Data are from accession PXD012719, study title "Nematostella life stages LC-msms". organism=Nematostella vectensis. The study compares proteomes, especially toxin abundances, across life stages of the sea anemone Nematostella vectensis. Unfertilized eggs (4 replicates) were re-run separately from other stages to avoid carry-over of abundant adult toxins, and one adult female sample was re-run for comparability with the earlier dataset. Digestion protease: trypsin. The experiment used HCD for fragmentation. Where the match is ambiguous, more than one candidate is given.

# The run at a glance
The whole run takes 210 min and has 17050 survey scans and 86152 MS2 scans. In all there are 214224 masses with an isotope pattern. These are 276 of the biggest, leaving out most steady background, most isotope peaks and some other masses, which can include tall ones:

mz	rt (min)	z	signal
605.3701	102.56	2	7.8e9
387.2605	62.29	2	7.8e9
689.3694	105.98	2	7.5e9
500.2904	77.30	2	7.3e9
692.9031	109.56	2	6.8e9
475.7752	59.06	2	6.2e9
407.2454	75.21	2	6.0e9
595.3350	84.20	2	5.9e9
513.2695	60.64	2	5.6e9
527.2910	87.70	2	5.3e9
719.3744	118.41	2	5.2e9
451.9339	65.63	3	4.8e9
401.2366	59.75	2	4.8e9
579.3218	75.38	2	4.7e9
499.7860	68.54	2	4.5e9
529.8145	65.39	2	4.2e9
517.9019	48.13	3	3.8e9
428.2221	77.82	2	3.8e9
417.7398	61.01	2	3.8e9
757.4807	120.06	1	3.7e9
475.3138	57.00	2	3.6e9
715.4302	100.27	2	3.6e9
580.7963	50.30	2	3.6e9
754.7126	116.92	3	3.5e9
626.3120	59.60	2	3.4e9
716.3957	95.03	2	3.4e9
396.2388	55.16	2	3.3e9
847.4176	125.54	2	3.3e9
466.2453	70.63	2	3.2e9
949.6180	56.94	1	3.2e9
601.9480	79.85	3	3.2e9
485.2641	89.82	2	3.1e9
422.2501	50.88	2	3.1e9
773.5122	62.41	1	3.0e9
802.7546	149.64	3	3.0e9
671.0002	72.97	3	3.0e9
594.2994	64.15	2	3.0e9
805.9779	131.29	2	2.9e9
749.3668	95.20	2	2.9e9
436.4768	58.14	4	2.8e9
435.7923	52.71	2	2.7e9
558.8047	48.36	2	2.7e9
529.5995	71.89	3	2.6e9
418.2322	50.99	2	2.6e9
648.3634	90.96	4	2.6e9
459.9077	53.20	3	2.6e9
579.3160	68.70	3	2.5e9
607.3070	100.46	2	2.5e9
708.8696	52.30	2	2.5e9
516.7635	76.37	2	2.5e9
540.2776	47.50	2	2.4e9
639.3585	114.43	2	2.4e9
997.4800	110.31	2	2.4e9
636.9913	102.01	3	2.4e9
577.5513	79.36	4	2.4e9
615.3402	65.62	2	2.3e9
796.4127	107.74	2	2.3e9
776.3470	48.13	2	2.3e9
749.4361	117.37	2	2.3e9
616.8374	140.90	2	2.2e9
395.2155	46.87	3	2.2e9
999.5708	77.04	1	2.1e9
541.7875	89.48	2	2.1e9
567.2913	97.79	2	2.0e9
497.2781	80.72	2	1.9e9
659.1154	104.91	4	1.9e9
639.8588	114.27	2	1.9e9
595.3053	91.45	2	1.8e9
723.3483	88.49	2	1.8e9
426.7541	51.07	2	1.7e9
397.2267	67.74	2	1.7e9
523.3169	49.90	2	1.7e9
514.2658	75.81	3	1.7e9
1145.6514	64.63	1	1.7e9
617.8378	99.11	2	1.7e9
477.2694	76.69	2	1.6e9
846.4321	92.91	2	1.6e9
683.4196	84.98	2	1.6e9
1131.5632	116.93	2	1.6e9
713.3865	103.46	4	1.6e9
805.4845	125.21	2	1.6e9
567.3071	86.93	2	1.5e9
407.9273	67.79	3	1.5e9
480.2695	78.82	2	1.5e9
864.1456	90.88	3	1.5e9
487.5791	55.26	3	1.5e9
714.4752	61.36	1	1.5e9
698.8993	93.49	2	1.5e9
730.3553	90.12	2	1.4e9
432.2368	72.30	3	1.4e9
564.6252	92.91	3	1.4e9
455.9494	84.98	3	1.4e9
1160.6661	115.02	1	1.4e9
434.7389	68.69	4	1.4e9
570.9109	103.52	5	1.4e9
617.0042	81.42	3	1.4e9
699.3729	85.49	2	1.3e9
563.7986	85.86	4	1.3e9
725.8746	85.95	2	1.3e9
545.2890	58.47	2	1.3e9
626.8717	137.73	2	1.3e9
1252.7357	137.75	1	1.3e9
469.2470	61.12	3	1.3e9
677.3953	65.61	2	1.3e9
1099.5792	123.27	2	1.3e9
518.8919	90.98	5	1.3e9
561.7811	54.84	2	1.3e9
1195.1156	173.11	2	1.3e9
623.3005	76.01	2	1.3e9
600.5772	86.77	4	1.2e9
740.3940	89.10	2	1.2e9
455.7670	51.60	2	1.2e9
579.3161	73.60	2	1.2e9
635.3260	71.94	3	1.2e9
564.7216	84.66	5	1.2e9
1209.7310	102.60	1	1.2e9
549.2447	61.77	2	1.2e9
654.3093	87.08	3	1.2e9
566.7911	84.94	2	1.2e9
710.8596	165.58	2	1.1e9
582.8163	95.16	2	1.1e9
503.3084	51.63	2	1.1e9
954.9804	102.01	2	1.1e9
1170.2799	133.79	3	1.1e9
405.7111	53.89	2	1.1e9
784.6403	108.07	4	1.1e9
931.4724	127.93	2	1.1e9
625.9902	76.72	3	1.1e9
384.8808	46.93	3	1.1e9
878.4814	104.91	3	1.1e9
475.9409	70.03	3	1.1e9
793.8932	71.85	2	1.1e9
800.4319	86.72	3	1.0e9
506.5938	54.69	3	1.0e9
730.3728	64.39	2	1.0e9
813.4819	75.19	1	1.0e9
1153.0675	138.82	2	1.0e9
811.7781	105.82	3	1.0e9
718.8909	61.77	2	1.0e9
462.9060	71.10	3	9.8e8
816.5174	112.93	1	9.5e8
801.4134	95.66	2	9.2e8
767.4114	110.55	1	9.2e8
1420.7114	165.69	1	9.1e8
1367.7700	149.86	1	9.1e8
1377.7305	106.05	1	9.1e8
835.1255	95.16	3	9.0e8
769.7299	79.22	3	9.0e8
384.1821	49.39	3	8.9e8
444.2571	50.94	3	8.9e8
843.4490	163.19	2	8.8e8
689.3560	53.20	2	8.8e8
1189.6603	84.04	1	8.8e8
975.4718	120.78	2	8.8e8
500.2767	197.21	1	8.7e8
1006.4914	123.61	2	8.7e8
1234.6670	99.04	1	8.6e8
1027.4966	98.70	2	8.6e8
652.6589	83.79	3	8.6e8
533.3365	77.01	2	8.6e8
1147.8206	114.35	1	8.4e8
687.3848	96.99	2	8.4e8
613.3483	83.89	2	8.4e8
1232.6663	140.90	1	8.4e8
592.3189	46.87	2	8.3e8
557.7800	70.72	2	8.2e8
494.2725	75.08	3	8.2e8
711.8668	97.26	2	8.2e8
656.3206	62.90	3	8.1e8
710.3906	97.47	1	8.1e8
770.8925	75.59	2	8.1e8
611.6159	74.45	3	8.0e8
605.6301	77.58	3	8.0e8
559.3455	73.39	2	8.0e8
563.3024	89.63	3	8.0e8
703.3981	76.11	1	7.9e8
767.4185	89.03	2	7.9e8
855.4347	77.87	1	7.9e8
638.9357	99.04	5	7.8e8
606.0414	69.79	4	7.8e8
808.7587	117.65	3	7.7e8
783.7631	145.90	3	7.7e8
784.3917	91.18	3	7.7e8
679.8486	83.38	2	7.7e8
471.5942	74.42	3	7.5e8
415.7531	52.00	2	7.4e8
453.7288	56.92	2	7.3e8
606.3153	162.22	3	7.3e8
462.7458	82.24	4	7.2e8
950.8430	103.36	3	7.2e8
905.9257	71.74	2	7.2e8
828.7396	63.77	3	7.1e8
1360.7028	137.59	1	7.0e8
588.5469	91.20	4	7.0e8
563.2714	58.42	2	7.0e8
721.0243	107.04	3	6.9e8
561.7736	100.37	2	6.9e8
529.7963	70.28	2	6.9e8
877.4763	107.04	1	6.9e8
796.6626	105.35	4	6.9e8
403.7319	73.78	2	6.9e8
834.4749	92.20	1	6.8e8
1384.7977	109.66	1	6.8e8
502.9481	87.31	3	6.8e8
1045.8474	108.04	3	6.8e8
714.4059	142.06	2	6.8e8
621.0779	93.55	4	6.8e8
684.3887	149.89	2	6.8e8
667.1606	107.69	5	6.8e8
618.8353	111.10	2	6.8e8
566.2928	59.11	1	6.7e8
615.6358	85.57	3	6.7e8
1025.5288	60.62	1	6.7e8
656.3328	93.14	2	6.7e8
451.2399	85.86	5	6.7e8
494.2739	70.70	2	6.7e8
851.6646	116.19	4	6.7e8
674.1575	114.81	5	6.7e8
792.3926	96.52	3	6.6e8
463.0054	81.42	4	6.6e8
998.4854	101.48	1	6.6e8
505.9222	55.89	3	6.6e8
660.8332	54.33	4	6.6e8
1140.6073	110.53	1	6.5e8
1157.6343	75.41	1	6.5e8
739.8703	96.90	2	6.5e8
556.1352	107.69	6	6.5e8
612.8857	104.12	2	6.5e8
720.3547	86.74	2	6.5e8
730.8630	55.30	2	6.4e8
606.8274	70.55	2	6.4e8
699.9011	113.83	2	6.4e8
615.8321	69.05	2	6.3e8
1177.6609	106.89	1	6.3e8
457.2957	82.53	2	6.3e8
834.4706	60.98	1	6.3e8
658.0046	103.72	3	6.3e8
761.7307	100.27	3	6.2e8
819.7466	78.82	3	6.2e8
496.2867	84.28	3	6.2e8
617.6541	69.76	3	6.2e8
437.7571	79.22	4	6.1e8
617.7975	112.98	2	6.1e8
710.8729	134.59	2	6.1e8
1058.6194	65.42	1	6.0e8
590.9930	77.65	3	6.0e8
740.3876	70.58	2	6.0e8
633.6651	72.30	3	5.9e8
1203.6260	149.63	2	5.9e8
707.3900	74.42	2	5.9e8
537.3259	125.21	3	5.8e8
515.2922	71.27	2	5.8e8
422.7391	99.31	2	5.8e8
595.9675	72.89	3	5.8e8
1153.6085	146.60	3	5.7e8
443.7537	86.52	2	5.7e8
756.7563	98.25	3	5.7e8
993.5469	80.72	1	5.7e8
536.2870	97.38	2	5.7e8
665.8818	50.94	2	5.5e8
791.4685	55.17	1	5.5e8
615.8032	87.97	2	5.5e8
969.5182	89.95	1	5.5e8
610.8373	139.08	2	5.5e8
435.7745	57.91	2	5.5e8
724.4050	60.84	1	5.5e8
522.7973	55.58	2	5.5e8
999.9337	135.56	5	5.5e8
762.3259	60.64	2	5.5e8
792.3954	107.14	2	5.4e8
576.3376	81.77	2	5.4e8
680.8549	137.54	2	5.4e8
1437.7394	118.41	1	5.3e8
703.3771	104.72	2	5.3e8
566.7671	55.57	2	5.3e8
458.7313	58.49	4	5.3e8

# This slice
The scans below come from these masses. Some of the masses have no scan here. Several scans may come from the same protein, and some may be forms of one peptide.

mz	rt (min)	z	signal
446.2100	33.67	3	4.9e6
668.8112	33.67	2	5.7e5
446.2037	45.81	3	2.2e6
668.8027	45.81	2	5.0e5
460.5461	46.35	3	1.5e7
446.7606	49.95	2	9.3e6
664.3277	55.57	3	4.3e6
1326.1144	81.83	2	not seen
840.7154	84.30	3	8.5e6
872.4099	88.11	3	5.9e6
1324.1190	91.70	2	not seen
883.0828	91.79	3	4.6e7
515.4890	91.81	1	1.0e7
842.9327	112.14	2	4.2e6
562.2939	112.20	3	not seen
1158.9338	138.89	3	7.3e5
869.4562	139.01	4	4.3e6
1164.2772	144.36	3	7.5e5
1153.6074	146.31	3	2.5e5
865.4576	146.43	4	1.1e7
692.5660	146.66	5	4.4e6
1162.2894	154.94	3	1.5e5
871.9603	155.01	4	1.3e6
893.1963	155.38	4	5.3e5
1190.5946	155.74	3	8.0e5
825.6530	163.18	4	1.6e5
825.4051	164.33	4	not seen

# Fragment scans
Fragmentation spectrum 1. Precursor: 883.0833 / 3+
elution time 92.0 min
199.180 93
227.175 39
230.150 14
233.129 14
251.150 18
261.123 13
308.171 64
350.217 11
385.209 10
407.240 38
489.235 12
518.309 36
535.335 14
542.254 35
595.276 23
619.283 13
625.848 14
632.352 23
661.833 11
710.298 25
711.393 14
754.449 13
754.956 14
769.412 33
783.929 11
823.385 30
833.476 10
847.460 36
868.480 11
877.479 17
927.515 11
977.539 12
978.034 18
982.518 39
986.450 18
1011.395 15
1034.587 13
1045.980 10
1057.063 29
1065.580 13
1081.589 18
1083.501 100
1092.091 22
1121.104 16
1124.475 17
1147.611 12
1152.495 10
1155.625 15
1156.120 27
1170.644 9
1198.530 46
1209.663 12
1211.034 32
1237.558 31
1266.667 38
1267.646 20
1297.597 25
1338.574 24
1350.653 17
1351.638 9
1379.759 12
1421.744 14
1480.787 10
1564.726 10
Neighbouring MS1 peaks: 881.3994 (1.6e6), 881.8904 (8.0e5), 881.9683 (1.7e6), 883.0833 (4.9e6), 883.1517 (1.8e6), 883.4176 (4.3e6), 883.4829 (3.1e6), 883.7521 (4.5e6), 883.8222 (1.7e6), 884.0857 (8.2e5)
Best match: not identified

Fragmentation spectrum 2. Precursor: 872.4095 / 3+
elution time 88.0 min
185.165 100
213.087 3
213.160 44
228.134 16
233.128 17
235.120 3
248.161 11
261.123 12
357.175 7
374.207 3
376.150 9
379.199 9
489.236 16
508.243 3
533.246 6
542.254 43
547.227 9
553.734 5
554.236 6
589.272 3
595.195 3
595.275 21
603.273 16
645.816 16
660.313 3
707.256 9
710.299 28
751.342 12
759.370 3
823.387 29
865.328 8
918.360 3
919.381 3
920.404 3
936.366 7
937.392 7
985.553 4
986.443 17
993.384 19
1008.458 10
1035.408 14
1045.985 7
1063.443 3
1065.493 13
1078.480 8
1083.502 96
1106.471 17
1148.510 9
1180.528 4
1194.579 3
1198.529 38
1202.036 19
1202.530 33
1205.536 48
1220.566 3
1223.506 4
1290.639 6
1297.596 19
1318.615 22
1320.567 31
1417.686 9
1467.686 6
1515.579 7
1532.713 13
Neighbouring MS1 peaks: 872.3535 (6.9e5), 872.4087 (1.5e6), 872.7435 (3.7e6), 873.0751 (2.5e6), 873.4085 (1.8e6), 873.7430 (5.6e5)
Best match: LVAD[Dehydrated]GSPHC[Carbamidomethyl]GTAGIVDPYLDSEMTK, 0.55; LVADGS[Dehydrated]PHC[Carbamidomethyl]GTAGIVDPYLDSEMTK, 0.30; something unlisted, 0.15
The site of the modification is ambiguous.
Source protein: Amidohydrolase 3 domain-containing protein (NEMVEDRAFT_v1g202708, A7RVE1)
Peak labels (top candidate):
  185.165 a2
  213.087 int DP
  213.160 b2
  233.128 int PY-CO
  235.120 int PH
  248.161 y2
  261.123 int PY
  374.207 int PYL
  376.150 int DPY
  379.199 y3
  489.236 int DPYL
  508.243 y4
  533.246 y9-H2O++
  542.254 y9++
  595.275 y5
  603.273 b13++
  710.299 y6
  759.370 b8
  823.387 y7
  920.404 y17-NH3++
  986.443 y8
  1045.985 y19++
  1065.493 y9-H2O
  1083.502 y9
  1148.510 b12
  1180.528 y10-H2O
  1198.529 y10
  1202.036 y23++
  1202.530 y23++ isotope
  1205.536 b13
  1297.596 y11
  1318.615 b14
  1417.686 b15
  1467.686 y13
  1532.713 b16

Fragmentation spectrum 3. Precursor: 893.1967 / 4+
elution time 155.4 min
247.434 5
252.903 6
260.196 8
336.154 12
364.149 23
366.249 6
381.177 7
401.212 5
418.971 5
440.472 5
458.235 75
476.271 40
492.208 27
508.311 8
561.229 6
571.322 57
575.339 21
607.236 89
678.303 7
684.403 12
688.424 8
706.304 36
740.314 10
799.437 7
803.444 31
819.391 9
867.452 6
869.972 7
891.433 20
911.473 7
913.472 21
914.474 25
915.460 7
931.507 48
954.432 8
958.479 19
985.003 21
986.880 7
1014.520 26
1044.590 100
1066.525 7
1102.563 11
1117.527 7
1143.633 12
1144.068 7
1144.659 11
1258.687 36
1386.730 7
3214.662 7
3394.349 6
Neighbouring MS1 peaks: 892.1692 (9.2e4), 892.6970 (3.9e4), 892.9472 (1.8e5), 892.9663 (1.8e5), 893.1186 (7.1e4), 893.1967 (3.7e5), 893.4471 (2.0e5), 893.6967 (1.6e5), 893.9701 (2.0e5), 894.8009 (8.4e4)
Best match: AAKLNIAMSFFVDHLYFYATSYTNDILGPER with an M+2 precursor, 0.90
Source protein: Amidohydrolase 3 domain-containing protein (NEMVEDRAFT_v1g202708, A7RVE1)
Peak labels:
  336.154 int YAT
  366.249 b4-H2O
  401.212 y3
  458.235 y4
  571.322 y5
  684.403 y6
  799.437 y7
  911.473 b16++
  913.472 y8
  914.474 y8 isotope
  985.003 b17++
  1014.520 y9
  1066.525 b18++
  1144.068 b20-NH3++

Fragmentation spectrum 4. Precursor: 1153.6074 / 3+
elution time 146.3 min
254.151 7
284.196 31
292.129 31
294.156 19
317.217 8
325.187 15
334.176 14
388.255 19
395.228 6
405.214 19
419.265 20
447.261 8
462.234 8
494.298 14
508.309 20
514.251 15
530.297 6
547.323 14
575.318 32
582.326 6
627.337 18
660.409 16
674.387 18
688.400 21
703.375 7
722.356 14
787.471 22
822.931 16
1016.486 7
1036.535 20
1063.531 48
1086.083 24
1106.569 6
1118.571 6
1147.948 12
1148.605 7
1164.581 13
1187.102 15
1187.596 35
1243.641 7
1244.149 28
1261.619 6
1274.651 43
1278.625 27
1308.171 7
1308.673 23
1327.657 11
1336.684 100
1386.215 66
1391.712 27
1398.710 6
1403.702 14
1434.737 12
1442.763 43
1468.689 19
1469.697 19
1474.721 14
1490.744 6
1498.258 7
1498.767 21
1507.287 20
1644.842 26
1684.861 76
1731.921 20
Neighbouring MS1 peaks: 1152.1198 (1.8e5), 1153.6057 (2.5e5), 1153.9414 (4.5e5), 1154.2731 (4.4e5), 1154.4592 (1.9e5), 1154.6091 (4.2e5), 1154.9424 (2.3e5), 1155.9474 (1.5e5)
Best match: LGLYQLVGEISDVGTTKPIAEPTEMLWEAGIK, 0.99
Source protein: Amidohydrolase 3 domain-containing protein (NEMVEDRAFT_v1g202708, A7RVE1)
Peak labels:
  284.196 b3
  292.129 int YQ
  317.217 y3
  334.176 int GLY
  388.255 y4
  405.214 int LYQ
  419.265 a4
  447.261 b4
  462.234 int GLYQ
  547.323 a5
  575.318 b5
  660.409 a6
  688.400 b6
  703.375 y6
  787.471 b7
  1036.535 y19++
  1086.083 y20++
  1147.948 parent-NH3+++
  1187.102 y22++
  1187.596 y22++ isotope
  1243.641 y23++
  1274.651 y11
  1308.171 y24++
  1327.657 y25-H2O++
  1336.684 y25++
  1386.215 y26++
  1403.702 y12
  1442.763 y27++
  1474.721 y13
  1498.258 y28-NH3++
  1498.767 y28-NH3++ isotope
  1644.842 y30++
  1684.861 y15

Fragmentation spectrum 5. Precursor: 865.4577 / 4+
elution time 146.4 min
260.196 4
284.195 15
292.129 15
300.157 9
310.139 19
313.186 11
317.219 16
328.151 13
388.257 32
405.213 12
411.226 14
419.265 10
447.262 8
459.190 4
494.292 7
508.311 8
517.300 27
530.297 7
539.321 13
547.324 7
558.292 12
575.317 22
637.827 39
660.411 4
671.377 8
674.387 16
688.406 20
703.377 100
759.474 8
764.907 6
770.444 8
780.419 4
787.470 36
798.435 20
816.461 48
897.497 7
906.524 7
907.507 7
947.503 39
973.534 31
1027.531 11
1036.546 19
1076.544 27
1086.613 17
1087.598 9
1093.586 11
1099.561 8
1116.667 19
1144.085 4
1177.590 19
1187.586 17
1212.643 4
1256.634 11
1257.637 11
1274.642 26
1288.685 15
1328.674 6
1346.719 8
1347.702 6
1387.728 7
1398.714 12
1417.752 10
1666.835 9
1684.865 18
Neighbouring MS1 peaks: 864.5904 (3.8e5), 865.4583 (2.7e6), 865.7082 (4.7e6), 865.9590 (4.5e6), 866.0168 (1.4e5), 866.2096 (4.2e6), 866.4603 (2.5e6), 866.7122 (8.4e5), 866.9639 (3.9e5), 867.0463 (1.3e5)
Same neutral mass as scan 4, in a different charge state and at about the same time. Shared peaks include scan 4's b6, b7, y3, y4, y6, y11, y15 and y19++.
Best match: LGLYQLVGEISDVGTTKPIAEPTEMLWEAGIK, 0.99
Source protein: Amidohydrolase 3 domain-containing protein (NEMVEDRAFT_v1g202708, A7RVE1)
Peak labels:
  260.196 y2
  284.195 b3
  292.129 int YQ
  300.157 int GEI
  310.139 int EPT-H2O
  317.219 y3
  328.151 int EPT
  388.257 y4
  405.213 int LYQ
  411.226 int PIAE
  419.265 a4
  447.262 b4
  459.190 int PTEM
  517.300 y5
  547.324 a5
  558.292 b5-NH3
  575.317 b5
  637.827 y11++
  660.411 a6
  671.377 b6-NH3
  688.406 b6
  703.377 y6
  759.474 a7
  770.444 b7-NH3
  787.470 b7
  816.461 y7
  947.503 y8
  973.534 b9
  1027.531 y19-H2O++
  1036.546 y19++
  1076.544 y9
  1086.613 b10
  1177.590 y10
  1256.634 y11-H2O
  1257.637 y11-NH3
  1274.642 y11
  1288.685 b12
  1387.728 b13
  1666.835 y15-H2O
  1684.865 y15

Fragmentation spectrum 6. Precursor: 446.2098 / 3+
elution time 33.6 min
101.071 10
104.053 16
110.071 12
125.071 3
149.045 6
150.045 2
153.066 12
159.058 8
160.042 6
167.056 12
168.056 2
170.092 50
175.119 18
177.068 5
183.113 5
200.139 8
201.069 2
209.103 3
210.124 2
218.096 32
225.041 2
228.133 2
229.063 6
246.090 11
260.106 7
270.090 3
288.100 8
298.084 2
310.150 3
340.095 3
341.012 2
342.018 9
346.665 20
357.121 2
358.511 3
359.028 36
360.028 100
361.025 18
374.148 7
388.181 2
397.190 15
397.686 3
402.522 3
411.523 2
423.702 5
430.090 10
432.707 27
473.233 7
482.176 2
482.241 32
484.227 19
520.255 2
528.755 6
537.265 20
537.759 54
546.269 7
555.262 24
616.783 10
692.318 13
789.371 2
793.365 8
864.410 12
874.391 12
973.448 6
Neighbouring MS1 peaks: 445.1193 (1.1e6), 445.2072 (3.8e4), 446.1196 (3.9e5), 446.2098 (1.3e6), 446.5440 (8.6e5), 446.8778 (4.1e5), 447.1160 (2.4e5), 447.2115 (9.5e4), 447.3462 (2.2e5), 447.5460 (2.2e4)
Best match: NMQVATHAHGDR, 0.99
Source protein: Amidohydrolase 3 domain-containing protein (NEMVEDRAFT_v1g202708, A7RVE1)
Peak labels:
  101.071 Imm-Q
  104.053 Imm-M
  110.071 Imm-H
  175.119 y1
  200.139 int QV-CO
  209.103 int HA
  218.096 a2
  228.133 int QV
  229.063 b2-NH3
  246.090 b2
  260.106 int MQ
  310.150 int ATH
  346.665 y6++
  357.121 b3-NH3
  374.148 b3
  388.181 y7-H2O++
  397.190 y7++
  423.702 y8-H2O++
  432.707 y8++
  473.233 y9-H2O++
  482.241 y9++
  484.227 y4
  537.265 y10-H2O++
  537.759 y10-NH3++
  546.269 y10++
  555.262 y5
  692.318 y6
  793.365 y7
  864.410 y8

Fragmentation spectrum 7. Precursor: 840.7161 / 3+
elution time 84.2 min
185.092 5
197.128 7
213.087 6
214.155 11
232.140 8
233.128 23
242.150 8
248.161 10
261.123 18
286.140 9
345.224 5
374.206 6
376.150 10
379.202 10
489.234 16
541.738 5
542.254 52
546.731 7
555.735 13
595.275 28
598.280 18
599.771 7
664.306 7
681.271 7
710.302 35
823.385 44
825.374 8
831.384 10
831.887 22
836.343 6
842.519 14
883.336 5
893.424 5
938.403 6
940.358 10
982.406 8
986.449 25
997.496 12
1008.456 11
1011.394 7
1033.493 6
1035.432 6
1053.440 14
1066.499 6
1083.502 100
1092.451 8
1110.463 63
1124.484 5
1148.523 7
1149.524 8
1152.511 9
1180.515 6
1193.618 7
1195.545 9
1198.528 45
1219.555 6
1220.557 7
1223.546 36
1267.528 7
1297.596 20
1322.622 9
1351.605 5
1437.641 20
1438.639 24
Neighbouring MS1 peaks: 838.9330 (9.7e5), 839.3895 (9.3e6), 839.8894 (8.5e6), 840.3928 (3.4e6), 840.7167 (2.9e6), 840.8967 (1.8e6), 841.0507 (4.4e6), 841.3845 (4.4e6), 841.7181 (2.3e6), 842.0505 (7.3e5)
Best match: VADGSPHC[Carbamidomethyl]GTAGIVDPYLDSEMTK, 0.99
Source protein: Amidohydrolase 3 domain-containing protein (NEMVEDRAFT_v1g202708, A7RVE1)
Peak labels:
  185.092 int SP
  213.087 int DP
  233.128 int PY-CO
  242.150 int AGI
  248.161 y2
  261.123 int PY
  286.140 b3
  374.206 int PYL
  376.150 int DPY
  379.202 y3
  489.234 int DPYL
  542.254 y9++
  546.731 b12-H2O++
  555.735 b12++
  595.275 y5
  599.771 y10++
  664.306 b7
  710.302 y6
  823.385 y7
  982.406 b10
  986.449 y8
  1035.432 b11-H2O
  1053.440 b11
  1083.502 y9
  1092.451 b12-H2O
  1110.463 b12
  1180.515 y10-H2O
  1195.545 a13
  1198.528 y10
  1223.546 b13
  1297.596 y11
  1322.622 b14
  1437.641 b15
  1438.639 b15 isotope

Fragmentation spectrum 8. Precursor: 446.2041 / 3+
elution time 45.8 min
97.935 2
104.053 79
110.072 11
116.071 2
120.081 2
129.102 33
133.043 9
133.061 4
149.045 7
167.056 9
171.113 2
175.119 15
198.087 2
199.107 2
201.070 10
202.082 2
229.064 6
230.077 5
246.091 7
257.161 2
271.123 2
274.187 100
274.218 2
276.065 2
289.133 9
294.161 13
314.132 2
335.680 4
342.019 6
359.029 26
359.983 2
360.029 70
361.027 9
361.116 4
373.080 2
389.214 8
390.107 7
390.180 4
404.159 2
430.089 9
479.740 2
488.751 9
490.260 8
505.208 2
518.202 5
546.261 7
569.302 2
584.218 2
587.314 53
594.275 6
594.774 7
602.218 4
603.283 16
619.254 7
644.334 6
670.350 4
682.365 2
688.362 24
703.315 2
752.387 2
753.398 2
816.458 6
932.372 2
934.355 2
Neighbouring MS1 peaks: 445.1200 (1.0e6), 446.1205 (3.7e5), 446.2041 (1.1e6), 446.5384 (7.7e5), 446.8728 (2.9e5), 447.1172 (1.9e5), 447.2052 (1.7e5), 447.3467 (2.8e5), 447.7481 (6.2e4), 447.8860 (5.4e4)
Best match: MNDC[Carbamidomethyl]KTPTDVR, 0.99
Source protein: Amidohydrolase 3 domain-containing protein (NEMVEDRAFT_v1g202708, A7RVE1)
Peak labels:
  104.053 Imm-M
  133.043 Imm-C(cam)
  171.113 int TP-CO
  175.119 y1
  199.107 int TP
  202.082 int ND-CO
  229.064 b2-NH3
  230.077 int ND
  246.091 b2
  257.161 y2-NH3
  274.187 y2
  276.065 int DC[Carbamidomethyl]
  289.133 int C[Carbamidomethyl]K
  294.161 y5++
  314.132 int PTD
  335.680 y6-H2O++
  361.116 b3
  389.214 y3
  390.107 int NDC[Carbamidomethyl]
  390.180 int C[Carbamidomethyl]KT
  404.159 int DC[Carbamidomethyl]K
  479.740 y8-H2O++
  488.751 y8++
  490.260 y4
  505.208 int DC[Carbamidomethyl]KT
  518.202 int NDC[Carbamidomethyl]K
  546.261 y9++
  569.302 y5-H2O
  587.314 y5
  594.275 y10-H2O++
  594.774 y10-NH3++
  603.283 y10++
  670.350 y6-H2O
  688.362 y6
  816.458 y7

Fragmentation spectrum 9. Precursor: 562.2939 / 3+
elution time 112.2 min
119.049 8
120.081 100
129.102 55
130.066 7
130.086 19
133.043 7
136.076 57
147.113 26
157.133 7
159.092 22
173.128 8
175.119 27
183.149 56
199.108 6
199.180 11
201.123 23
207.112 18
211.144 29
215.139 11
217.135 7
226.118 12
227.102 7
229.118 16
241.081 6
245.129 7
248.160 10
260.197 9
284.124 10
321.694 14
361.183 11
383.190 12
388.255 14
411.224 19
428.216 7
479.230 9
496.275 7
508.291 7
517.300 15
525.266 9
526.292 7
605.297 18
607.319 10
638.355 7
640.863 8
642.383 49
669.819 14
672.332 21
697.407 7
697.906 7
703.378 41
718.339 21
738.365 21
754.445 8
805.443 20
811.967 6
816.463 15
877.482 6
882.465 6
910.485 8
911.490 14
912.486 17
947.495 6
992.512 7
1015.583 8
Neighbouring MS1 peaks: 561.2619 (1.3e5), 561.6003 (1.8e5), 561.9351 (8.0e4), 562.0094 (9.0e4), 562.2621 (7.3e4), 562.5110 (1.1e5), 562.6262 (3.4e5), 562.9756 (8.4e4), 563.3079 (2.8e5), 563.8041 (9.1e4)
Compared with scan 5, the neutral mass is about 1773.94 Da lighter. Shared peaks include scan 5's y2, y4, y5, y6, y7 and y8.
Best match: PIAEPTEMLWEAGIK, 0.99
Source protein: Amidohydrolase 3 domain-containing protein (NEMVEDRAFT_v1g202708, A7RVE1)
Peak labels:
  129.102 y1-H2O
  130.086 y1-NH3
  147.113 y1
  159.092 Imm-W
  183.149 a2
  211.144 b2
  260.197 y2
  388.255 y4
  411.224 b4
  517.300 y5
  703.378 y6
  738.365 b7
  816.463 y7
  947.495 y8

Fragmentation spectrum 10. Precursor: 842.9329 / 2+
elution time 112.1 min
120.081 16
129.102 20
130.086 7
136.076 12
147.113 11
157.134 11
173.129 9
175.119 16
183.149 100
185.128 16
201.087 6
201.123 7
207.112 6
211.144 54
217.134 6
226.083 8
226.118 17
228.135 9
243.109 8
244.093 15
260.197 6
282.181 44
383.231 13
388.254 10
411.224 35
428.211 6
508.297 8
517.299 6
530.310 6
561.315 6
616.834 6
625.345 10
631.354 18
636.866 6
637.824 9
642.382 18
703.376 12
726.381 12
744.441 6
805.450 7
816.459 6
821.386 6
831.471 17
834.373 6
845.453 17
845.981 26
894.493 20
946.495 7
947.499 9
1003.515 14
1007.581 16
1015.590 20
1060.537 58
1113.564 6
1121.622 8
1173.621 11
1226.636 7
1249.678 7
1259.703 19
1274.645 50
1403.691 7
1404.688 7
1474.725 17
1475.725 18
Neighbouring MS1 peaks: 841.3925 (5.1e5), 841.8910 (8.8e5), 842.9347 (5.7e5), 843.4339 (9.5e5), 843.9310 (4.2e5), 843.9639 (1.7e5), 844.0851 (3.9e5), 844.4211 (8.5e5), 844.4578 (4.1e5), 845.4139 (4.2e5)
The same neutral mass as scan 9, at another charge and at about the same time. Shared peaks include scan 9's b4, y1, y2, y4, y5, y6, y7 and y8.
Best match: PIAEPTEMLWEAGIK, 0.99
Source protein: Amidohydrolase 3 domain-containing protein (NEMVEDRAFT_v1g202708, A7RVE1)
Peak labels:
  129.102 y1-H2O
  130.086 y1-NH3
  147.113 y1
  183.149 a2
  211.144 b2
  260.197 y2
  282.181 b3
  383.231 a4
  388.254 y4
  411.224 b4
  517.299 y5
  637.824 y11++
  703.376 y6
  816.459 y7
  947.499 y8
  1274.645 y11
  1403.691 y12
  1404.688 y12 isotope
  1474.725 y13
  1475.725 y13 isotope

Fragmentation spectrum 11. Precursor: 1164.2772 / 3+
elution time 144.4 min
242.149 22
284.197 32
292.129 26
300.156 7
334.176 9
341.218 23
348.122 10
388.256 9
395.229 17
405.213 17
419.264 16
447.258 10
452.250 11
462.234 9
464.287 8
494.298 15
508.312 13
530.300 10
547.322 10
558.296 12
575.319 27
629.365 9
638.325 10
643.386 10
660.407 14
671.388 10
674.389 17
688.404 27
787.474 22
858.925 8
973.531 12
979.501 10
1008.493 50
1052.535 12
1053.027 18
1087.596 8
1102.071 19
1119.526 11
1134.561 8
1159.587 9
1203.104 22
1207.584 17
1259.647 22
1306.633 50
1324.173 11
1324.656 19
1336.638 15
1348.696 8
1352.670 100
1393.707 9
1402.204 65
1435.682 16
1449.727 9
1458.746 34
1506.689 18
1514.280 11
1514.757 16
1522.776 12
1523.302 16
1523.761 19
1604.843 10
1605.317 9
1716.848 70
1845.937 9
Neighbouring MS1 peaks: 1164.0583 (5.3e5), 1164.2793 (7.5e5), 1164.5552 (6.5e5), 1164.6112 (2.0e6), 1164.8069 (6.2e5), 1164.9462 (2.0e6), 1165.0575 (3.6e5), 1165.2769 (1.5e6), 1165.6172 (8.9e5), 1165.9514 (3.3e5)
Against scan 5, the neutral mass is about 32.01 Da heavier. The peaks in common include that scan's b3, b4, b5, b6, b7, b9 and y4. Moved by the same mass, divided by the ion's charge: scan 5's y8 to 979.501, y11 to 1306.633, y15 to 1716.848, y19++ to 1052.535.
Best match: LGLYQLVGEISDVGTTKPIAEPTEMLW[Dioxidation]EAGIK, 0.75; LGLYQLVGEISDVGTTKPIAEPTEM[Dioxidation]LWEAGIK, 0.10; something unlisted, 0.15
The site of the modification is ambiguous.
Source protein: Amidohydrolase 3 domain-containing protein (NEMVEDRAFT_v1g202708, A7RVE1)
Peak labels (top candidate):
  242.149 int QL
  284.197 b3
  292.129 int YQ
  300.156 int GEI
  334.176 int GLY
  341.218 int QLV
  348.122 int W[Dioxidation]E
  388.256 y4
  405.213 int LYQ
  419.264 a4
  447.258 b4
  462.234 int GLYQ
  547.322 a5
  558.296 b5-NH3
  575.319 b5
  660.407 a6
  671.388 b6-NH3
  688.404 b6
  787.474 b7
  858.925 y15++
  973.531 b9
  979.501 y8
  1052.535 y19++
  1102.071 y20++
  1159.587 y21++
  1203.104 y22++
  1259.647 y23++
  1306.633 y11
  1324.173 y24++
  1352.670 y25++
  1393.707 y26-NH3++
  1402.204 y26++
  1435.682 y12
  1449.727 y27-H2O++
  1458.746 y27++
  1514.280 y28-NH3++
  1522.776 y28++
  1716.848 y15

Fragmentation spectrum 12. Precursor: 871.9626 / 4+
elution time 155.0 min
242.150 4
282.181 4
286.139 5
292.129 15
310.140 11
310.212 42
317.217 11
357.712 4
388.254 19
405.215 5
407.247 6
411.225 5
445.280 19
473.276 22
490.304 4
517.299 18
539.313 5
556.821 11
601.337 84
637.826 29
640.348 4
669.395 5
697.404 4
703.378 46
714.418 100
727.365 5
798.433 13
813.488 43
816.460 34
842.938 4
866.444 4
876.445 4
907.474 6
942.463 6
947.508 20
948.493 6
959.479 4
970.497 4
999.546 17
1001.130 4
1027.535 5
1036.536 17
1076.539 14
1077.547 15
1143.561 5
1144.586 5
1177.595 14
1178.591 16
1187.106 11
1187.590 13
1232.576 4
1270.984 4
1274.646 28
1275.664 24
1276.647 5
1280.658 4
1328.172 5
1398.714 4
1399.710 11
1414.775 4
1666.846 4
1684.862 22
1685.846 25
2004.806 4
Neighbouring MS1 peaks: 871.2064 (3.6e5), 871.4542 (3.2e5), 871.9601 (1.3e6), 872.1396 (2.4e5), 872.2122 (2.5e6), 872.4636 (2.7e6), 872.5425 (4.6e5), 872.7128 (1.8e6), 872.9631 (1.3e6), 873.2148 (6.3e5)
Against scan 5, the neutral mass is about 26.02 Da heavier. The peaks in common include scan 5's y7, y8, y9, y10, y11, y11++, y15 and y19++. Moved by the same mass: that scan's b3 to 310.212, b4 to 473.276, b5 to 601.337, b6 to 714.418, b7 to 813.488.
Best match: [Delta:H(2)C(2)]-LGLYQLVGEISDVGTTKPIAEPTEMLWEAGIK, 0.90
Source protein: Amidohydrolase 3 domain-containing protein (NEMVEDRAFT_v1g202708, A7RVE1)
Peak labels:
  242.150 int QL
  282.181 int PIA
  286.139 int VGE
  292.129 int YQ
  310.212 b3
  317.217 y3
  388.254 y4
  405.215 int LYQ
  411.225 int PIAE
  445.280 a4
  473.276 b4
  517.299 y5
  601.337 b5
  637.826 y11++
  703.378 y6
  714.418 b6
  813.488 b7
  816.460 y7
  842.938 y15++
  947.508 y8
  948.493 y17-H2O++
  999.546 b9
  1027.535 y19-H2O++
  1036.536 y19++
  1076.539 y9
  1077.547 y9 isotope
  1177.595 y10
  1178.591 y22-NH3++
  1187.106 y22++
  1274.646 y11
  1328.172 y25-NH3++
  1666.846 y15-H2O
  1684.862 y15

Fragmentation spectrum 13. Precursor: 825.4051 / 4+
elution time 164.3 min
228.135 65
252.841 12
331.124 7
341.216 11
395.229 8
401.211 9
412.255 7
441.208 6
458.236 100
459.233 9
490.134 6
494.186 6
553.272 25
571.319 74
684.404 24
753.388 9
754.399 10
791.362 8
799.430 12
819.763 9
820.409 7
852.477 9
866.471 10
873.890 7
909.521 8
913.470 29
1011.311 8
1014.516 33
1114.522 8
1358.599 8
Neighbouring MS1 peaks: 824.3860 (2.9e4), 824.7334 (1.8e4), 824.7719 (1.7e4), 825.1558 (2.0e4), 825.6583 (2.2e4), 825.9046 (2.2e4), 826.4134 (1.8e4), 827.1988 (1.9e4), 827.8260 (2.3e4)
Best match: LNIAMSFFVDHLYFYATSYTNDILGPER with an M+1 precursor, 0.90
Source protein: Amidohydrolase 3 domain-containing protein (NEMVEDRAFT_v1g202708, A7RVE1)
Peak labels:
  228.135 b2
  331.124 int TND
  341.216 b3
  395.229 b4-NH3
  401.211 y3
  412.255 b4
  441.208 y4-NH3
  458.236 y4
  494.186 int YTND
  571.319 y5
  684.404 y6
  799.430 y7
  913.470 y8
  1014.516 y9

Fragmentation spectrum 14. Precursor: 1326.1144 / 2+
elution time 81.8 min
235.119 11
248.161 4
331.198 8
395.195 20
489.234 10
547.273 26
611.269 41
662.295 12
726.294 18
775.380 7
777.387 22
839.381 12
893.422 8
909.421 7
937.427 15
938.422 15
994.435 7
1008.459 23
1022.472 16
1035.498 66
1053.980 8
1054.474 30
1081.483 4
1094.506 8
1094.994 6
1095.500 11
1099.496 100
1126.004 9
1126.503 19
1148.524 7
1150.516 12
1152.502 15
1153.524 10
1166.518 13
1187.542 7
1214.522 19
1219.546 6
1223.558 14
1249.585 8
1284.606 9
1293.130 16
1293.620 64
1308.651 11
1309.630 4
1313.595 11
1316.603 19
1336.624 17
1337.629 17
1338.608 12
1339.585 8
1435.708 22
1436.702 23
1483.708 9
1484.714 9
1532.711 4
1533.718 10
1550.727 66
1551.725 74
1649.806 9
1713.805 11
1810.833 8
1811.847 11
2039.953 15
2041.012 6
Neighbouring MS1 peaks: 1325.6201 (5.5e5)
Best match: LVADGSPHC[Carbamidomethyl]GTAGIVDPYLDSEM[Oxidation]TK with an M+2 precursor, 0.99
Source protein: Amidohydrolase 3 domain-containing protein (NEMVEDRAFT_v1g202708, A7RVE1)
Peak labels:
  235.119 int PH
  248.161 y2
  331.198 y3-CH4SO
  395.195 y3
  489.234 int DPYL
  547.273 y5-CH4SO
  611.269 y5
  662.295 y6-CH4SO
  726.294 y6
  775.380 y7-CH4SO
  777.387 b8
  839.381 y7
  909.421 a9
  937.427 b9
  994.435 b10
  1035.498 y9-CH4SO
  1053.980 y19++
  1054.474 b21-H2O++
  1081.483 y9-H2O
  1095.500 b11
  1099.496 y9
  1126.004 y21++
  1126.503 y21++ isotope
  1148.524 b12-H2O
  1166.518 b12
  1214.522 y10
  1223.558 b13
  1313.595 y11
  1316.603 parent-NH3++
  1336.624 b14
  1337.629 b14 isotope
  1435.708 b15
  1436.702 b15 isotope
  1483.708 y13
  1484.714 y13 isotope
  1532.711 b16-H2O
  1533.718 b16-H2O isotope
  1550.727 b16
  1551.725 b16 isotope
  1810.833 b18
  1811.847 b18 isotope

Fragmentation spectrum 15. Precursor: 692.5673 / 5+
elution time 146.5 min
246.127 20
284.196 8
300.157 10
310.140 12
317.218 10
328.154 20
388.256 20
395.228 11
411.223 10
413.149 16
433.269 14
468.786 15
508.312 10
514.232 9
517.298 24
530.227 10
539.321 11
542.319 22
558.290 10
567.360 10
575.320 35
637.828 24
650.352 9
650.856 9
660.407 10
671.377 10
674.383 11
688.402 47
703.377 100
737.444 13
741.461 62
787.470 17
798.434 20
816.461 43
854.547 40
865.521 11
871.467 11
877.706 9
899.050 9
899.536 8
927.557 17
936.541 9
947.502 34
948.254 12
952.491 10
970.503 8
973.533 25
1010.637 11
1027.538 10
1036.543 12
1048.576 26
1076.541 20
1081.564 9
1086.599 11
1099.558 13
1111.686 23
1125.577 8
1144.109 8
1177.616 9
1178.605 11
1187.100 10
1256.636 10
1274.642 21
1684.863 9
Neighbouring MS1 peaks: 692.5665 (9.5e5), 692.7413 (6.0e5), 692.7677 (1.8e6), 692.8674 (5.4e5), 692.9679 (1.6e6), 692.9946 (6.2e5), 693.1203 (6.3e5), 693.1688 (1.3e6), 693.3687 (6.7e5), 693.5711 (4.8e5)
Same neutral mass as scan 4, at another charge and at about the same time. Recurring here: scan 4's b7, y3, y4, y6, y11, y15, y19++ and y22++.
Best match: LGLYQLVGEISDVGTTKPIAEPTEMLWEAGIK, 0.99
Source protein: Amidohydrolase 3 domain-containing protein (NEMVEDRAFT_v1g202708, A7RVE1)
Peak labels:
  284.196 b3
  300.157 int GEI
  317.218 y3
  388.256 y4
  411.223 int PIAE
  517.298 y5
  558.290 b5-NH3
  575.320 b5
  637.828 y11++
  660.407 a6
  671.377 b6-NH3
  688.402 b6
  703.377 y6
  787.470 b7
  816.461 y7
  947.502 y8
  973.533 b9
  1027.538 y19-H2O++
  1036.543 y19++
  1076.541 y9
  1187.100 y22++
  1256.636 y11-H2O
  1274.642 y11
  1684.863 y15

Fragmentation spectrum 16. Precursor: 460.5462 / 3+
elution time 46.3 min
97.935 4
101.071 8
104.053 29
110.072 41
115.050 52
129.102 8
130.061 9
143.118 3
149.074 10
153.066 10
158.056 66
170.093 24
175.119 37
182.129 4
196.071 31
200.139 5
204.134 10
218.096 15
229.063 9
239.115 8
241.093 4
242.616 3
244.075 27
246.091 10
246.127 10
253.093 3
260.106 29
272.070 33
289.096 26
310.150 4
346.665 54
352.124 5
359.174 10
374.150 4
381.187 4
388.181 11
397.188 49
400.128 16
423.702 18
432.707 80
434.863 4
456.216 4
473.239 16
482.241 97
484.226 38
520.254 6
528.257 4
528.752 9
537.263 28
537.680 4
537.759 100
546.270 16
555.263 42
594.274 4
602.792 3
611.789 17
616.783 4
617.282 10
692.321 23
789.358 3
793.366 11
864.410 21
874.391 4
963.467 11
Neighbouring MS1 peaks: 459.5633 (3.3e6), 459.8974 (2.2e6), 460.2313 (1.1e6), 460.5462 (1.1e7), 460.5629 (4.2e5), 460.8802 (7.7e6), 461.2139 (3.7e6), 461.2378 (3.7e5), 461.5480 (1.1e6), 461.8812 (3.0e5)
Against scan 6, the neutral mass is about 43.01 Da heavier. Recurring here: scan 6's y6, y6++, y7, y7++, y8, y8++, y9++ and y10++. Shifted by that mass: that scan's b2 to 289.096.
Best match: [Carbamyl]-NMQVATHAHGDR, 0.75; something unlisted, 0.25
Source protein: Amidohydrolase 3 domain-containing protein (NEMVEDRAFT_v1g202708, A7RVE1), if the peptide is right
Peak labels:
  101.071 Imm-Q
  104.053 Imm-M
  110.072 Imm-H
  130.061 a1
  158.056 b1
  175.119 y1
  239.115 int TH
  242.616 y4++
  260.106 int MQ
  272.070 b2-NH3
  289.096 b2
  310.150 int ATH
  346.665 y6++
  359.174 int MQV
  381.187 int ATHA
  388.181 y7-H2O++
  397.188 y7++
  400.128 b3-NH3
  423.702 y8-H2O++
  432.707 y8++
  473.239 y9-H2O++
  482.241 y9++
  484.226 y4
  537.759 y10-NH3++
  546.270 y10++
  555.263 y5
  611.789 y11++
  692.321 y6
  793.366 y7
  864.410 y8
  963.467 y9

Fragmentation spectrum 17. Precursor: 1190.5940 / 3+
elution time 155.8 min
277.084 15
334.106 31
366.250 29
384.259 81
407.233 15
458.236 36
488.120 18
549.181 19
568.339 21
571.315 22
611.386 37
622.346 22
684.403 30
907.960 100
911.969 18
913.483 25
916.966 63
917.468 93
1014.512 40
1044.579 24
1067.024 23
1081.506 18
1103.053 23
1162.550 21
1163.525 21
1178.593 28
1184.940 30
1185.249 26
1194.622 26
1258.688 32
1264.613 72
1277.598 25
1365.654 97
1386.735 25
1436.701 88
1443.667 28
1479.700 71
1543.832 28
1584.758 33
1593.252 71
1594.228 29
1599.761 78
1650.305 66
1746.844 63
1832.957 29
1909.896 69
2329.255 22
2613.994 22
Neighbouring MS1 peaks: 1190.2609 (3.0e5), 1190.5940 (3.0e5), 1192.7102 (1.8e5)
Best match: AAKLNIAMSFFVDHLYFYATSYTNDILGPER with an M+2 precursor, 0.95
Source protein: Amidohydrolase 3 domain-containing protein (NEMVEDRAFT_v1g202708, A7RVE1)
Peak labels:
  366.250 b4-H2O
  384.259 b4
  407.233 b8++
  458.236 y4
  571.315 y5
  611.386 b6
  684.403 y6
  913.483 y8
  1014.512 y9
  1194.622 b11
  1264.613 y11
  1365.654 y12
  1436.701 y13
  1443.667 y24++
  1599.761 y14
  1746.844 y15
  1909.896 y16

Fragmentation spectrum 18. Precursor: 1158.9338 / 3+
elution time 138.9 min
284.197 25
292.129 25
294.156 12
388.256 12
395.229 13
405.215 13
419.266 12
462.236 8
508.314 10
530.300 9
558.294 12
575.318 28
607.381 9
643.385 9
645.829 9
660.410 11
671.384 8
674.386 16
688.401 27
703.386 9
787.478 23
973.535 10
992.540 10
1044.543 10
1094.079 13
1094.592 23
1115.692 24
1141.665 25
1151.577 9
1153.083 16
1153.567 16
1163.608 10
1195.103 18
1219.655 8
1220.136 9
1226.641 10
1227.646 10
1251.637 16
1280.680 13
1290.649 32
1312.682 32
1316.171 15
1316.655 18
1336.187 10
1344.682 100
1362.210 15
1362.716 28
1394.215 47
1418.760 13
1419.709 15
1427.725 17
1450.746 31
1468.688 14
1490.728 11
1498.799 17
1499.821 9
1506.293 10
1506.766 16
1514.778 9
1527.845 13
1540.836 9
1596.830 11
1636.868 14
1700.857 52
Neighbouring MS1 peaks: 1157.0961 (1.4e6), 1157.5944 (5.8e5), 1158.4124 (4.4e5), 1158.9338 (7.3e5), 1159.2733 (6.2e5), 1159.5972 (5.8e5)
Against scan 5, the neutral mass is about 15.98 Da heavier. The peaks in common include that scan's b3, b5, b6, b7, b9, y4 and y6. Shifted by that mass, divided by the ion's charge: scan 5's y11++ to 645.829, y15 to 1700.857, y19++ to 1044.543.
Best match: LGLYQLVGEISDVGTTKPIAEPTEM[Oxidation]LWEAGIK, 0.90
Source protein: Amidohydrolase 3 domain-containing protein (NEMVEDRAFT_v1g202708, A7RVE1)
Peak labels:
  284.197 b3
  292.129 int YQ
  388.256 y4
  405.215 int LYQ
  462.236 int GLYQ
  558.294 b5-NH3
  575.318 b5
  645.829 y11++
  660.410 a6
  671.384 b6-NH3
  688.401 b6
  703.386 y6
  787.478 b7
  973.535 b9
  1044.543 y19++
  1094.079 y20++
  1151.577 y21++
  1195.103 y22++
  1219.655 y23-CH4SO++
  1226.641 y11-CH4SO
  1227.646 y11-CH4SO isotope
  1251.637 y23++
  1290.649 y11
  1312.682 y25-CH4SO++
  1316.171 y24++
  1336.187 y25-NH3++
  1344.682 y25++
  1362.210 y26-CH4SO++
  1362.716 y26-CH4SO++ isotope
  1394.215 y26++
  1418.760 y27-CH4SO++
  1419.709 y12
  1427.725 b14-NH3
  1450.746 y27++
  1490.728 y13
  1506.293 y28-NH3++
  1514.778 y28++
  1636.868 y15-CH4SO
  1700.857 y15

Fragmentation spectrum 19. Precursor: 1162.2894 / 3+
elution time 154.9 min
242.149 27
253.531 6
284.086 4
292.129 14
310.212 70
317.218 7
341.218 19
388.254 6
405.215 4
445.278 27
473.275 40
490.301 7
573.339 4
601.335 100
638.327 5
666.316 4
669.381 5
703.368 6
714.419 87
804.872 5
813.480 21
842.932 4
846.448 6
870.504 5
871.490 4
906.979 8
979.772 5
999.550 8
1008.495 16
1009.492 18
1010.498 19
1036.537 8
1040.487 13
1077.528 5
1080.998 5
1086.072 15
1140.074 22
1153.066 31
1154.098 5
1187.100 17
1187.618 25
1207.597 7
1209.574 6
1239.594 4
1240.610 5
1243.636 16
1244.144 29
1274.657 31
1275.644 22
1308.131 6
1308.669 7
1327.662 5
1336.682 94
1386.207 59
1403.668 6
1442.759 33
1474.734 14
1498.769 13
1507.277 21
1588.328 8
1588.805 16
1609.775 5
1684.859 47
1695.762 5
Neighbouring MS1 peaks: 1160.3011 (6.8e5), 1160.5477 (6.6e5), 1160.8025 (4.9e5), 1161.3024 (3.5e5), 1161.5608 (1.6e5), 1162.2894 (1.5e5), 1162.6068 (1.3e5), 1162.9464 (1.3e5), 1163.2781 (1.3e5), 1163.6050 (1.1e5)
The same neutral mass as scan 12, in a different charge state and at about the same time. Shared peaks include that scan's y3, y4, y6, y11, y15, y15++, y19++ and y22++.
Best match: [Delta:H(2)C(2)]-LGLYQLVGEISDVGTTKPIAEPTEMLWEAGIK, 0.90
Source protein: Amidohydrolase 3 domain-containing protein (NEMVEDRAFT_v1g202708, A7RVE1)
Peak labels:
  242.149 int QL
  292.129 int YQ
  310.212 b3
  317.218 y3
  341.218 int QLV
  388.254 y4
  405.215 int LYQ
  445.278 a4
  473.275 b4
  573.339 a5
  601.335 b5
  703.368 y6
  714.419 b6
  813.480 b7
  842.932 y15++
  870.504 b8
  906.979 y16++
  999.550 b9
  1036.537 y19++
  1086.072 y20++
  1187.100 y22++
  1243.636 y23++
  1244.144 y23++ isotope
  1274.657 y11
  1327.662 y25-H2O++
  1336.682 y25++
  1386.207 y26++
  1403.668 y12
  1442.759 y27++
  1474.734 y13
  1588.328 y29++
  1684.859 y15

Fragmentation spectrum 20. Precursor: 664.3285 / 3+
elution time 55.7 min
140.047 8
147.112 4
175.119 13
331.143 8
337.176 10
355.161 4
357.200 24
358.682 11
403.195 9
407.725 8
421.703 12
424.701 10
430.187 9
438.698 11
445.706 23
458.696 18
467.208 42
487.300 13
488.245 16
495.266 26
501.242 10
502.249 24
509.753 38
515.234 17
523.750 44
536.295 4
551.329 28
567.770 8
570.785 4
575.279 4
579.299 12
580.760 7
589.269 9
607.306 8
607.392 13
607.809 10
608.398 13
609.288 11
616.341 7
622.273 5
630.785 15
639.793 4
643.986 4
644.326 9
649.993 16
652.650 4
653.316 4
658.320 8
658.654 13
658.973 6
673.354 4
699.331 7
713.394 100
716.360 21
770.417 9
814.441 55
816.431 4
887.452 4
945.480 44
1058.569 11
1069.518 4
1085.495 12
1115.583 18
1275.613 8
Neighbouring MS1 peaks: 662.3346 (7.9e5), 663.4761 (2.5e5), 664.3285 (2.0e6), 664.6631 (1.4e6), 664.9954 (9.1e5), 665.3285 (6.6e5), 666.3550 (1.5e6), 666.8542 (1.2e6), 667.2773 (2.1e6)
Best match: [Carbamyl]-HRIEHC[Carbamidomethyl]GLMTPEQIAR, 0.85; something unlisted, 0.15
Source protein: Amidohydrolase 3 domain-containing protein (NEMVEDRAFT_v1g202708, A7RVE1)
Peak labels:
  175.119 y1
  331.143 int C[Carbamidomethyl]GL
  337.176 b2
  355.161 int PEQ
  357.200 y6++
  358.682 b5++
  407.725 y7++
  430.187 b6-NH3++
  438.698 b6++
  458.696 b7-NH3++
  467.208 b7++
  487.300 y4
  515.234 b8-NH3++
  523.750 b8++
  536.295 int RIEH
  579.299 b4
  580.760 b9-NH3++
  589.269 b9++
  616.341 y5
  630.785 b10-H2O++
  639.793 b10++
  658.320 parent-H2O+++
  658.654 parent-NH3+++
  699.331 b5-NH3
  713.394 y6
  716.360 b5
  814.441 y7
  945.480 y8
  1058.569 y9
  1115.583 y10
  1275.613 y11

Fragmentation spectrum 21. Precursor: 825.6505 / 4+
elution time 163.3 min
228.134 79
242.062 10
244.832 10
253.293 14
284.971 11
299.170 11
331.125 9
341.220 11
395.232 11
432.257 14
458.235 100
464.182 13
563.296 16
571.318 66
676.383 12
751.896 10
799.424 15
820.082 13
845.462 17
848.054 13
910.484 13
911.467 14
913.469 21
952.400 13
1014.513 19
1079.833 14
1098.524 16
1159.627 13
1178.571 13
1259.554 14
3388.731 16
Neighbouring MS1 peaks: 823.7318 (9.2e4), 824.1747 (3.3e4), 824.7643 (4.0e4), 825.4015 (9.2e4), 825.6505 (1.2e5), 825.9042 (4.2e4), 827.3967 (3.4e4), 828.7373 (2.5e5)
Best match: LNIAMSFFVDHLYFYATSYTNDILGPER with an M+2 precursor, 0.85; something unlisted, 0.15
Source protein: Amidohydrolase 3 domain-containing protein (NEMVEDRAFT_v1g202708, A7RVE1)
Peak labels:
  228.134 b2
  299.170 int NIA
  331.125 int TND
  341.220 b3
  395.232 b4-NH3
  458.235 y4
  571.318 y5
  799.424 y7
  913.469 y8
  1014.513 y9
  1178.571 y20-H2O++

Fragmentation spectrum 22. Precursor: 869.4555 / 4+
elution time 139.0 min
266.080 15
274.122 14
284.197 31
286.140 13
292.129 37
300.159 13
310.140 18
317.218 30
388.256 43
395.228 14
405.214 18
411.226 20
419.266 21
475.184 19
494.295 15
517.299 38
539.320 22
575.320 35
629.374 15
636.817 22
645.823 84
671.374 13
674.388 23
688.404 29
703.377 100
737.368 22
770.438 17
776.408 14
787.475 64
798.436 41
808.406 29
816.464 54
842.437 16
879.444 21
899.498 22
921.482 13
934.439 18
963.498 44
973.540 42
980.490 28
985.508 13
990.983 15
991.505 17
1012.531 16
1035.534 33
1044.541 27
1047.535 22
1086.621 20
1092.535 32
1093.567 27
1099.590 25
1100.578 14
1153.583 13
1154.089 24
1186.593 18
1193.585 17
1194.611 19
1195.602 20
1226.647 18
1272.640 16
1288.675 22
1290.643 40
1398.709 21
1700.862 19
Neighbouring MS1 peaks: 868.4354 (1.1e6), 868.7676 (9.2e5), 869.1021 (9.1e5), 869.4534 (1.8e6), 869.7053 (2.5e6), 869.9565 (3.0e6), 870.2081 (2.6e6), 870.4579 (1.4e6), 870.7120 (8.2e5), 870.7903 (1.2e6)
Same neutral mass as scan 18, in a different charge state and at about the same time. Shared peaks include scan 18's b7, b9, y4, y6, y11, y11++, y15 and y19++.
Best match: LGLYQLVGEISDVGTTKPIAEPTEM[Oxidation]LWEAGIK, 0.99
Source protein: Amidohydrolase 3 domain-containing protein (NEMVEDRAFT_v1g202708, A7RVE1)
Peak labels:
  284.197 b3
  286.140 int VGE
  292.129 int YQ
  300.159 int GEI
  317.218 y3
  388.256 y4
  405.214 int LYQ
  411.226 int PIAE
  475.184 int PTEM[Oxidation]
  517.299 y5
  575.320 b5
  636.817 y11-H2O++
  645.823 y11++
  671.374 b6-NH3
  688.404 b6
  703.377 y6
  770.438 b7-NH3
  787.475 b7
  816.464 y7
  899.498 y8-CH4SO
  963.498 y8
  973.540 b9
  1035.534 y19-H2O++
  1044.541 y19++
  1086.621 b10
  1092.535 y9
  1186.593 y22-NH3++
  1193.585 y10
  1226.647 y11-CH4SO
  1272.640 y11-H2O
  1288.675 b12
  1290.643 y11
  1700.862 y15

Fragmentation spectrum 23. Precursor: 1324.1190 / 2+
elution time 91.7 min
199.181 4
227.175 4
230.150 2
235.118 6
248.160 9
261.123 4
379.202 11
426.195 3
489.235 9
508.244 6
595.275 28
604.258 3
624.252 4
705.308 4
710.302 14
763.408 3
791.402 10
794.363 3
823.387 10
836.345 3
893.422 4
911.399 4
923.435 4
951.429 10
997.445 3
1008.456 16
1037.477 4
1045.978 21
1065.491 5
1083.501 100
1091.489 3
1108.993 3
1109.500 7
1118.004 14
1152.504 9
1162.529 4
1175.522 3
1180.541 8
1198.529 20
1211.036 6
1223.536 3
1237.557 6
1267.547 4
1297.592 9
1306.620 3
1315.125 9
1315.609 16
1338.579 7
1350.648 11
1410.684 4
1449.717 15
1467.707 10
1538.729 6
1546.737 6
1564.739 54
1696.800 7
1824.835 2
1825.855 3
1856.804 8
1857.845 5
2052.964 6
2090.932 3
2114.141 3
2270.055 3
Best match: no confident match

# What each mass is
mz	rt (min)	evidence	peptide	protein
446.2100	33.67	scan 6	NMQVATHAHGDR	Amidohydrolase 3 domain-containing protein (A7RVE1)
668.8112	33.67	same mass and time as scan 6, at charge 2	NMQVATHAHGDR	Amidohydrolase 3 domain-containing protein (A7RVE1)
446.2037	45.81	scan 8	MNDC[Carbamidomethyl]KTPTDVR	Amidohydrolase 3 domain-containing protein (A7RVE1)
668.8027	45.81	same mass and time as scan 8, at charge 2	MNDC[Carbamidomethyl]KTPTDVR	Amidohydrolase 3 domain-containing protein (A7RVE1)
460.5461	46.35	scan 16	[Carbamyl]-NMQVATHAHGDR (uncertain)	Amidohydrolase 3 domain-containing protein (A7RVE1), if the peptide is right
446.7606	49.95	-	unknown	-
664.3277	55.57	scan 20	[Carbamyl]-HRIEHC[Carbamidomethyl]GLMTPEQIAR	Amidohydrolase 3 domain-containing protein (A7RVE1)
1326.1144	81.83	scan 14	LVADGSPHC[Carbamidomethyl]GTAGIVDPYLDSEM[Oxidation]TK with an M+2 precursor	Amidohydrolase 3 domain-containing protein (A7RVE1)
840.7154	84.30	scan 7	VADGSPHC[Carbamidomethyl]GTAGIVDPYLDSEMTK	Amidohydrolase 3 domain-containing protein (A7RVE1)
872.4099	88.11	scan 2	LVAD[Dehydrated]GSPHC[Carbamidomethyl]GTAGIVDPYLDSEMTK (site uncertain)	Amidohydrolase 3 domain-containing protein (A7RVE1)
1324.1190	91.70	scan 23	unknown	-
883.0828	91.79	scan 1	unknown	-
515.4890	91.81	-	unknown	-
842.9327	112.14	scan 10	PIAEPTEMLWEAGIK	Amidohydrolase 3 domain-containing protein (A7RVE1)
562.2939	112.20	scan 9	PIAEPTEMLWEAGIK	Amidohydrolase 3 domain-containing protein (A7RVE1)
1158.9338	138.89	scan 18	LGLYQLVGEISDVGTTKPIAEPTEM[Oxidation]LWEAGIK	Amidohydrolase 3 domain-containing protein (A7RVE1)
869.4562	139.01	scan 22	LGLYQLVGEISDVGTTKPIAEPTEM[Oxidation]LWEAGIK	Amidohydrolase 3 domain-containing protein (A7RVE1)
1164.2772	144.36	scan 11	LGLYQLVGEISDVGTTKPIAEPTEMLW[Dioxidation]EAGIK (site uncertain)	Amidohydrolase 3 domain-containing protein (A7RVE1)
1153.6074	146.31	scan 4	LGLYQLVGEISDVGTTKPIAEPTEMLWEAGIK	Amidohydrolase 3 domain-containing protein (A7RVE1)
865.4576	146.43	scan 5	LGLYQLVGEISDVGTTKPIAEPTEMLWEAGIK	Amidohydrolase 3 domain-containing protein (A7RVE1)
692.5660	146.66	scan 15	LGLYQLVGEISDVGTTKPIAEPTEMLWEAGIK	Amidohydrolase 3 domain-containing protein (A7RVE1)
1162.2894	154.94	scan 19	[Delta:H(2)C(2)]-LGLYQLVGEISDVGTTKPIAEPTEMLWEAGIK	Amidohydrolase 3 domain-containing protein (A7RVE1)
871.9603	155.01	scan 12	[Delta:H(2)C(2)]-LGLYQLVGEISDVGTTKPIAEPTEMLWEAGIK	Amidohydrolase 3 domain-containing protein (A7RVE1)
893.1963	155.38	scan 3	AAKLNIAMSFFVDHLYFYATSYTNDILGPER with an M+2 precursor	Amidohydrolase 3 domain-containing protein (A7RVE1)
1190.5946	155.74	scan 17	AAKLNIAMSFFVDHLYFYATSYTNDILGPER with an M+2 precursor	Amidohydrolase 3 domain-containing protein (A7RVE1)
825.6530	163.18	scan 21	LNIAMSFFVDHLYFYATSYTNDILGPER with an M+2 precursor	Amidohydrolase 3 domain-containing protein (A7RVE1)
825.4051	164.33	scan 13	LNIAMSFFVDHLYFYATSYTNDILGPER with an M+1 precursor	Amidohydrolase 3 domain-containing protein (A7RVE1)

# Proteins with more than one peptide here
- Scans 2, 3, 4, 5, 6, 7, 8, 9, 10, 11, 12, 13, 14, 15, 17, 18, 19, 20, 21 and 22: 9 peptides of Amidohydrolase 3 domain-containing protein (NEMVEDRAFT_v1g202708, A7RVE1). These scans cover residues 263-319, 350-361 and 374-431 of its 572 residues. Scan 16 may belong here too.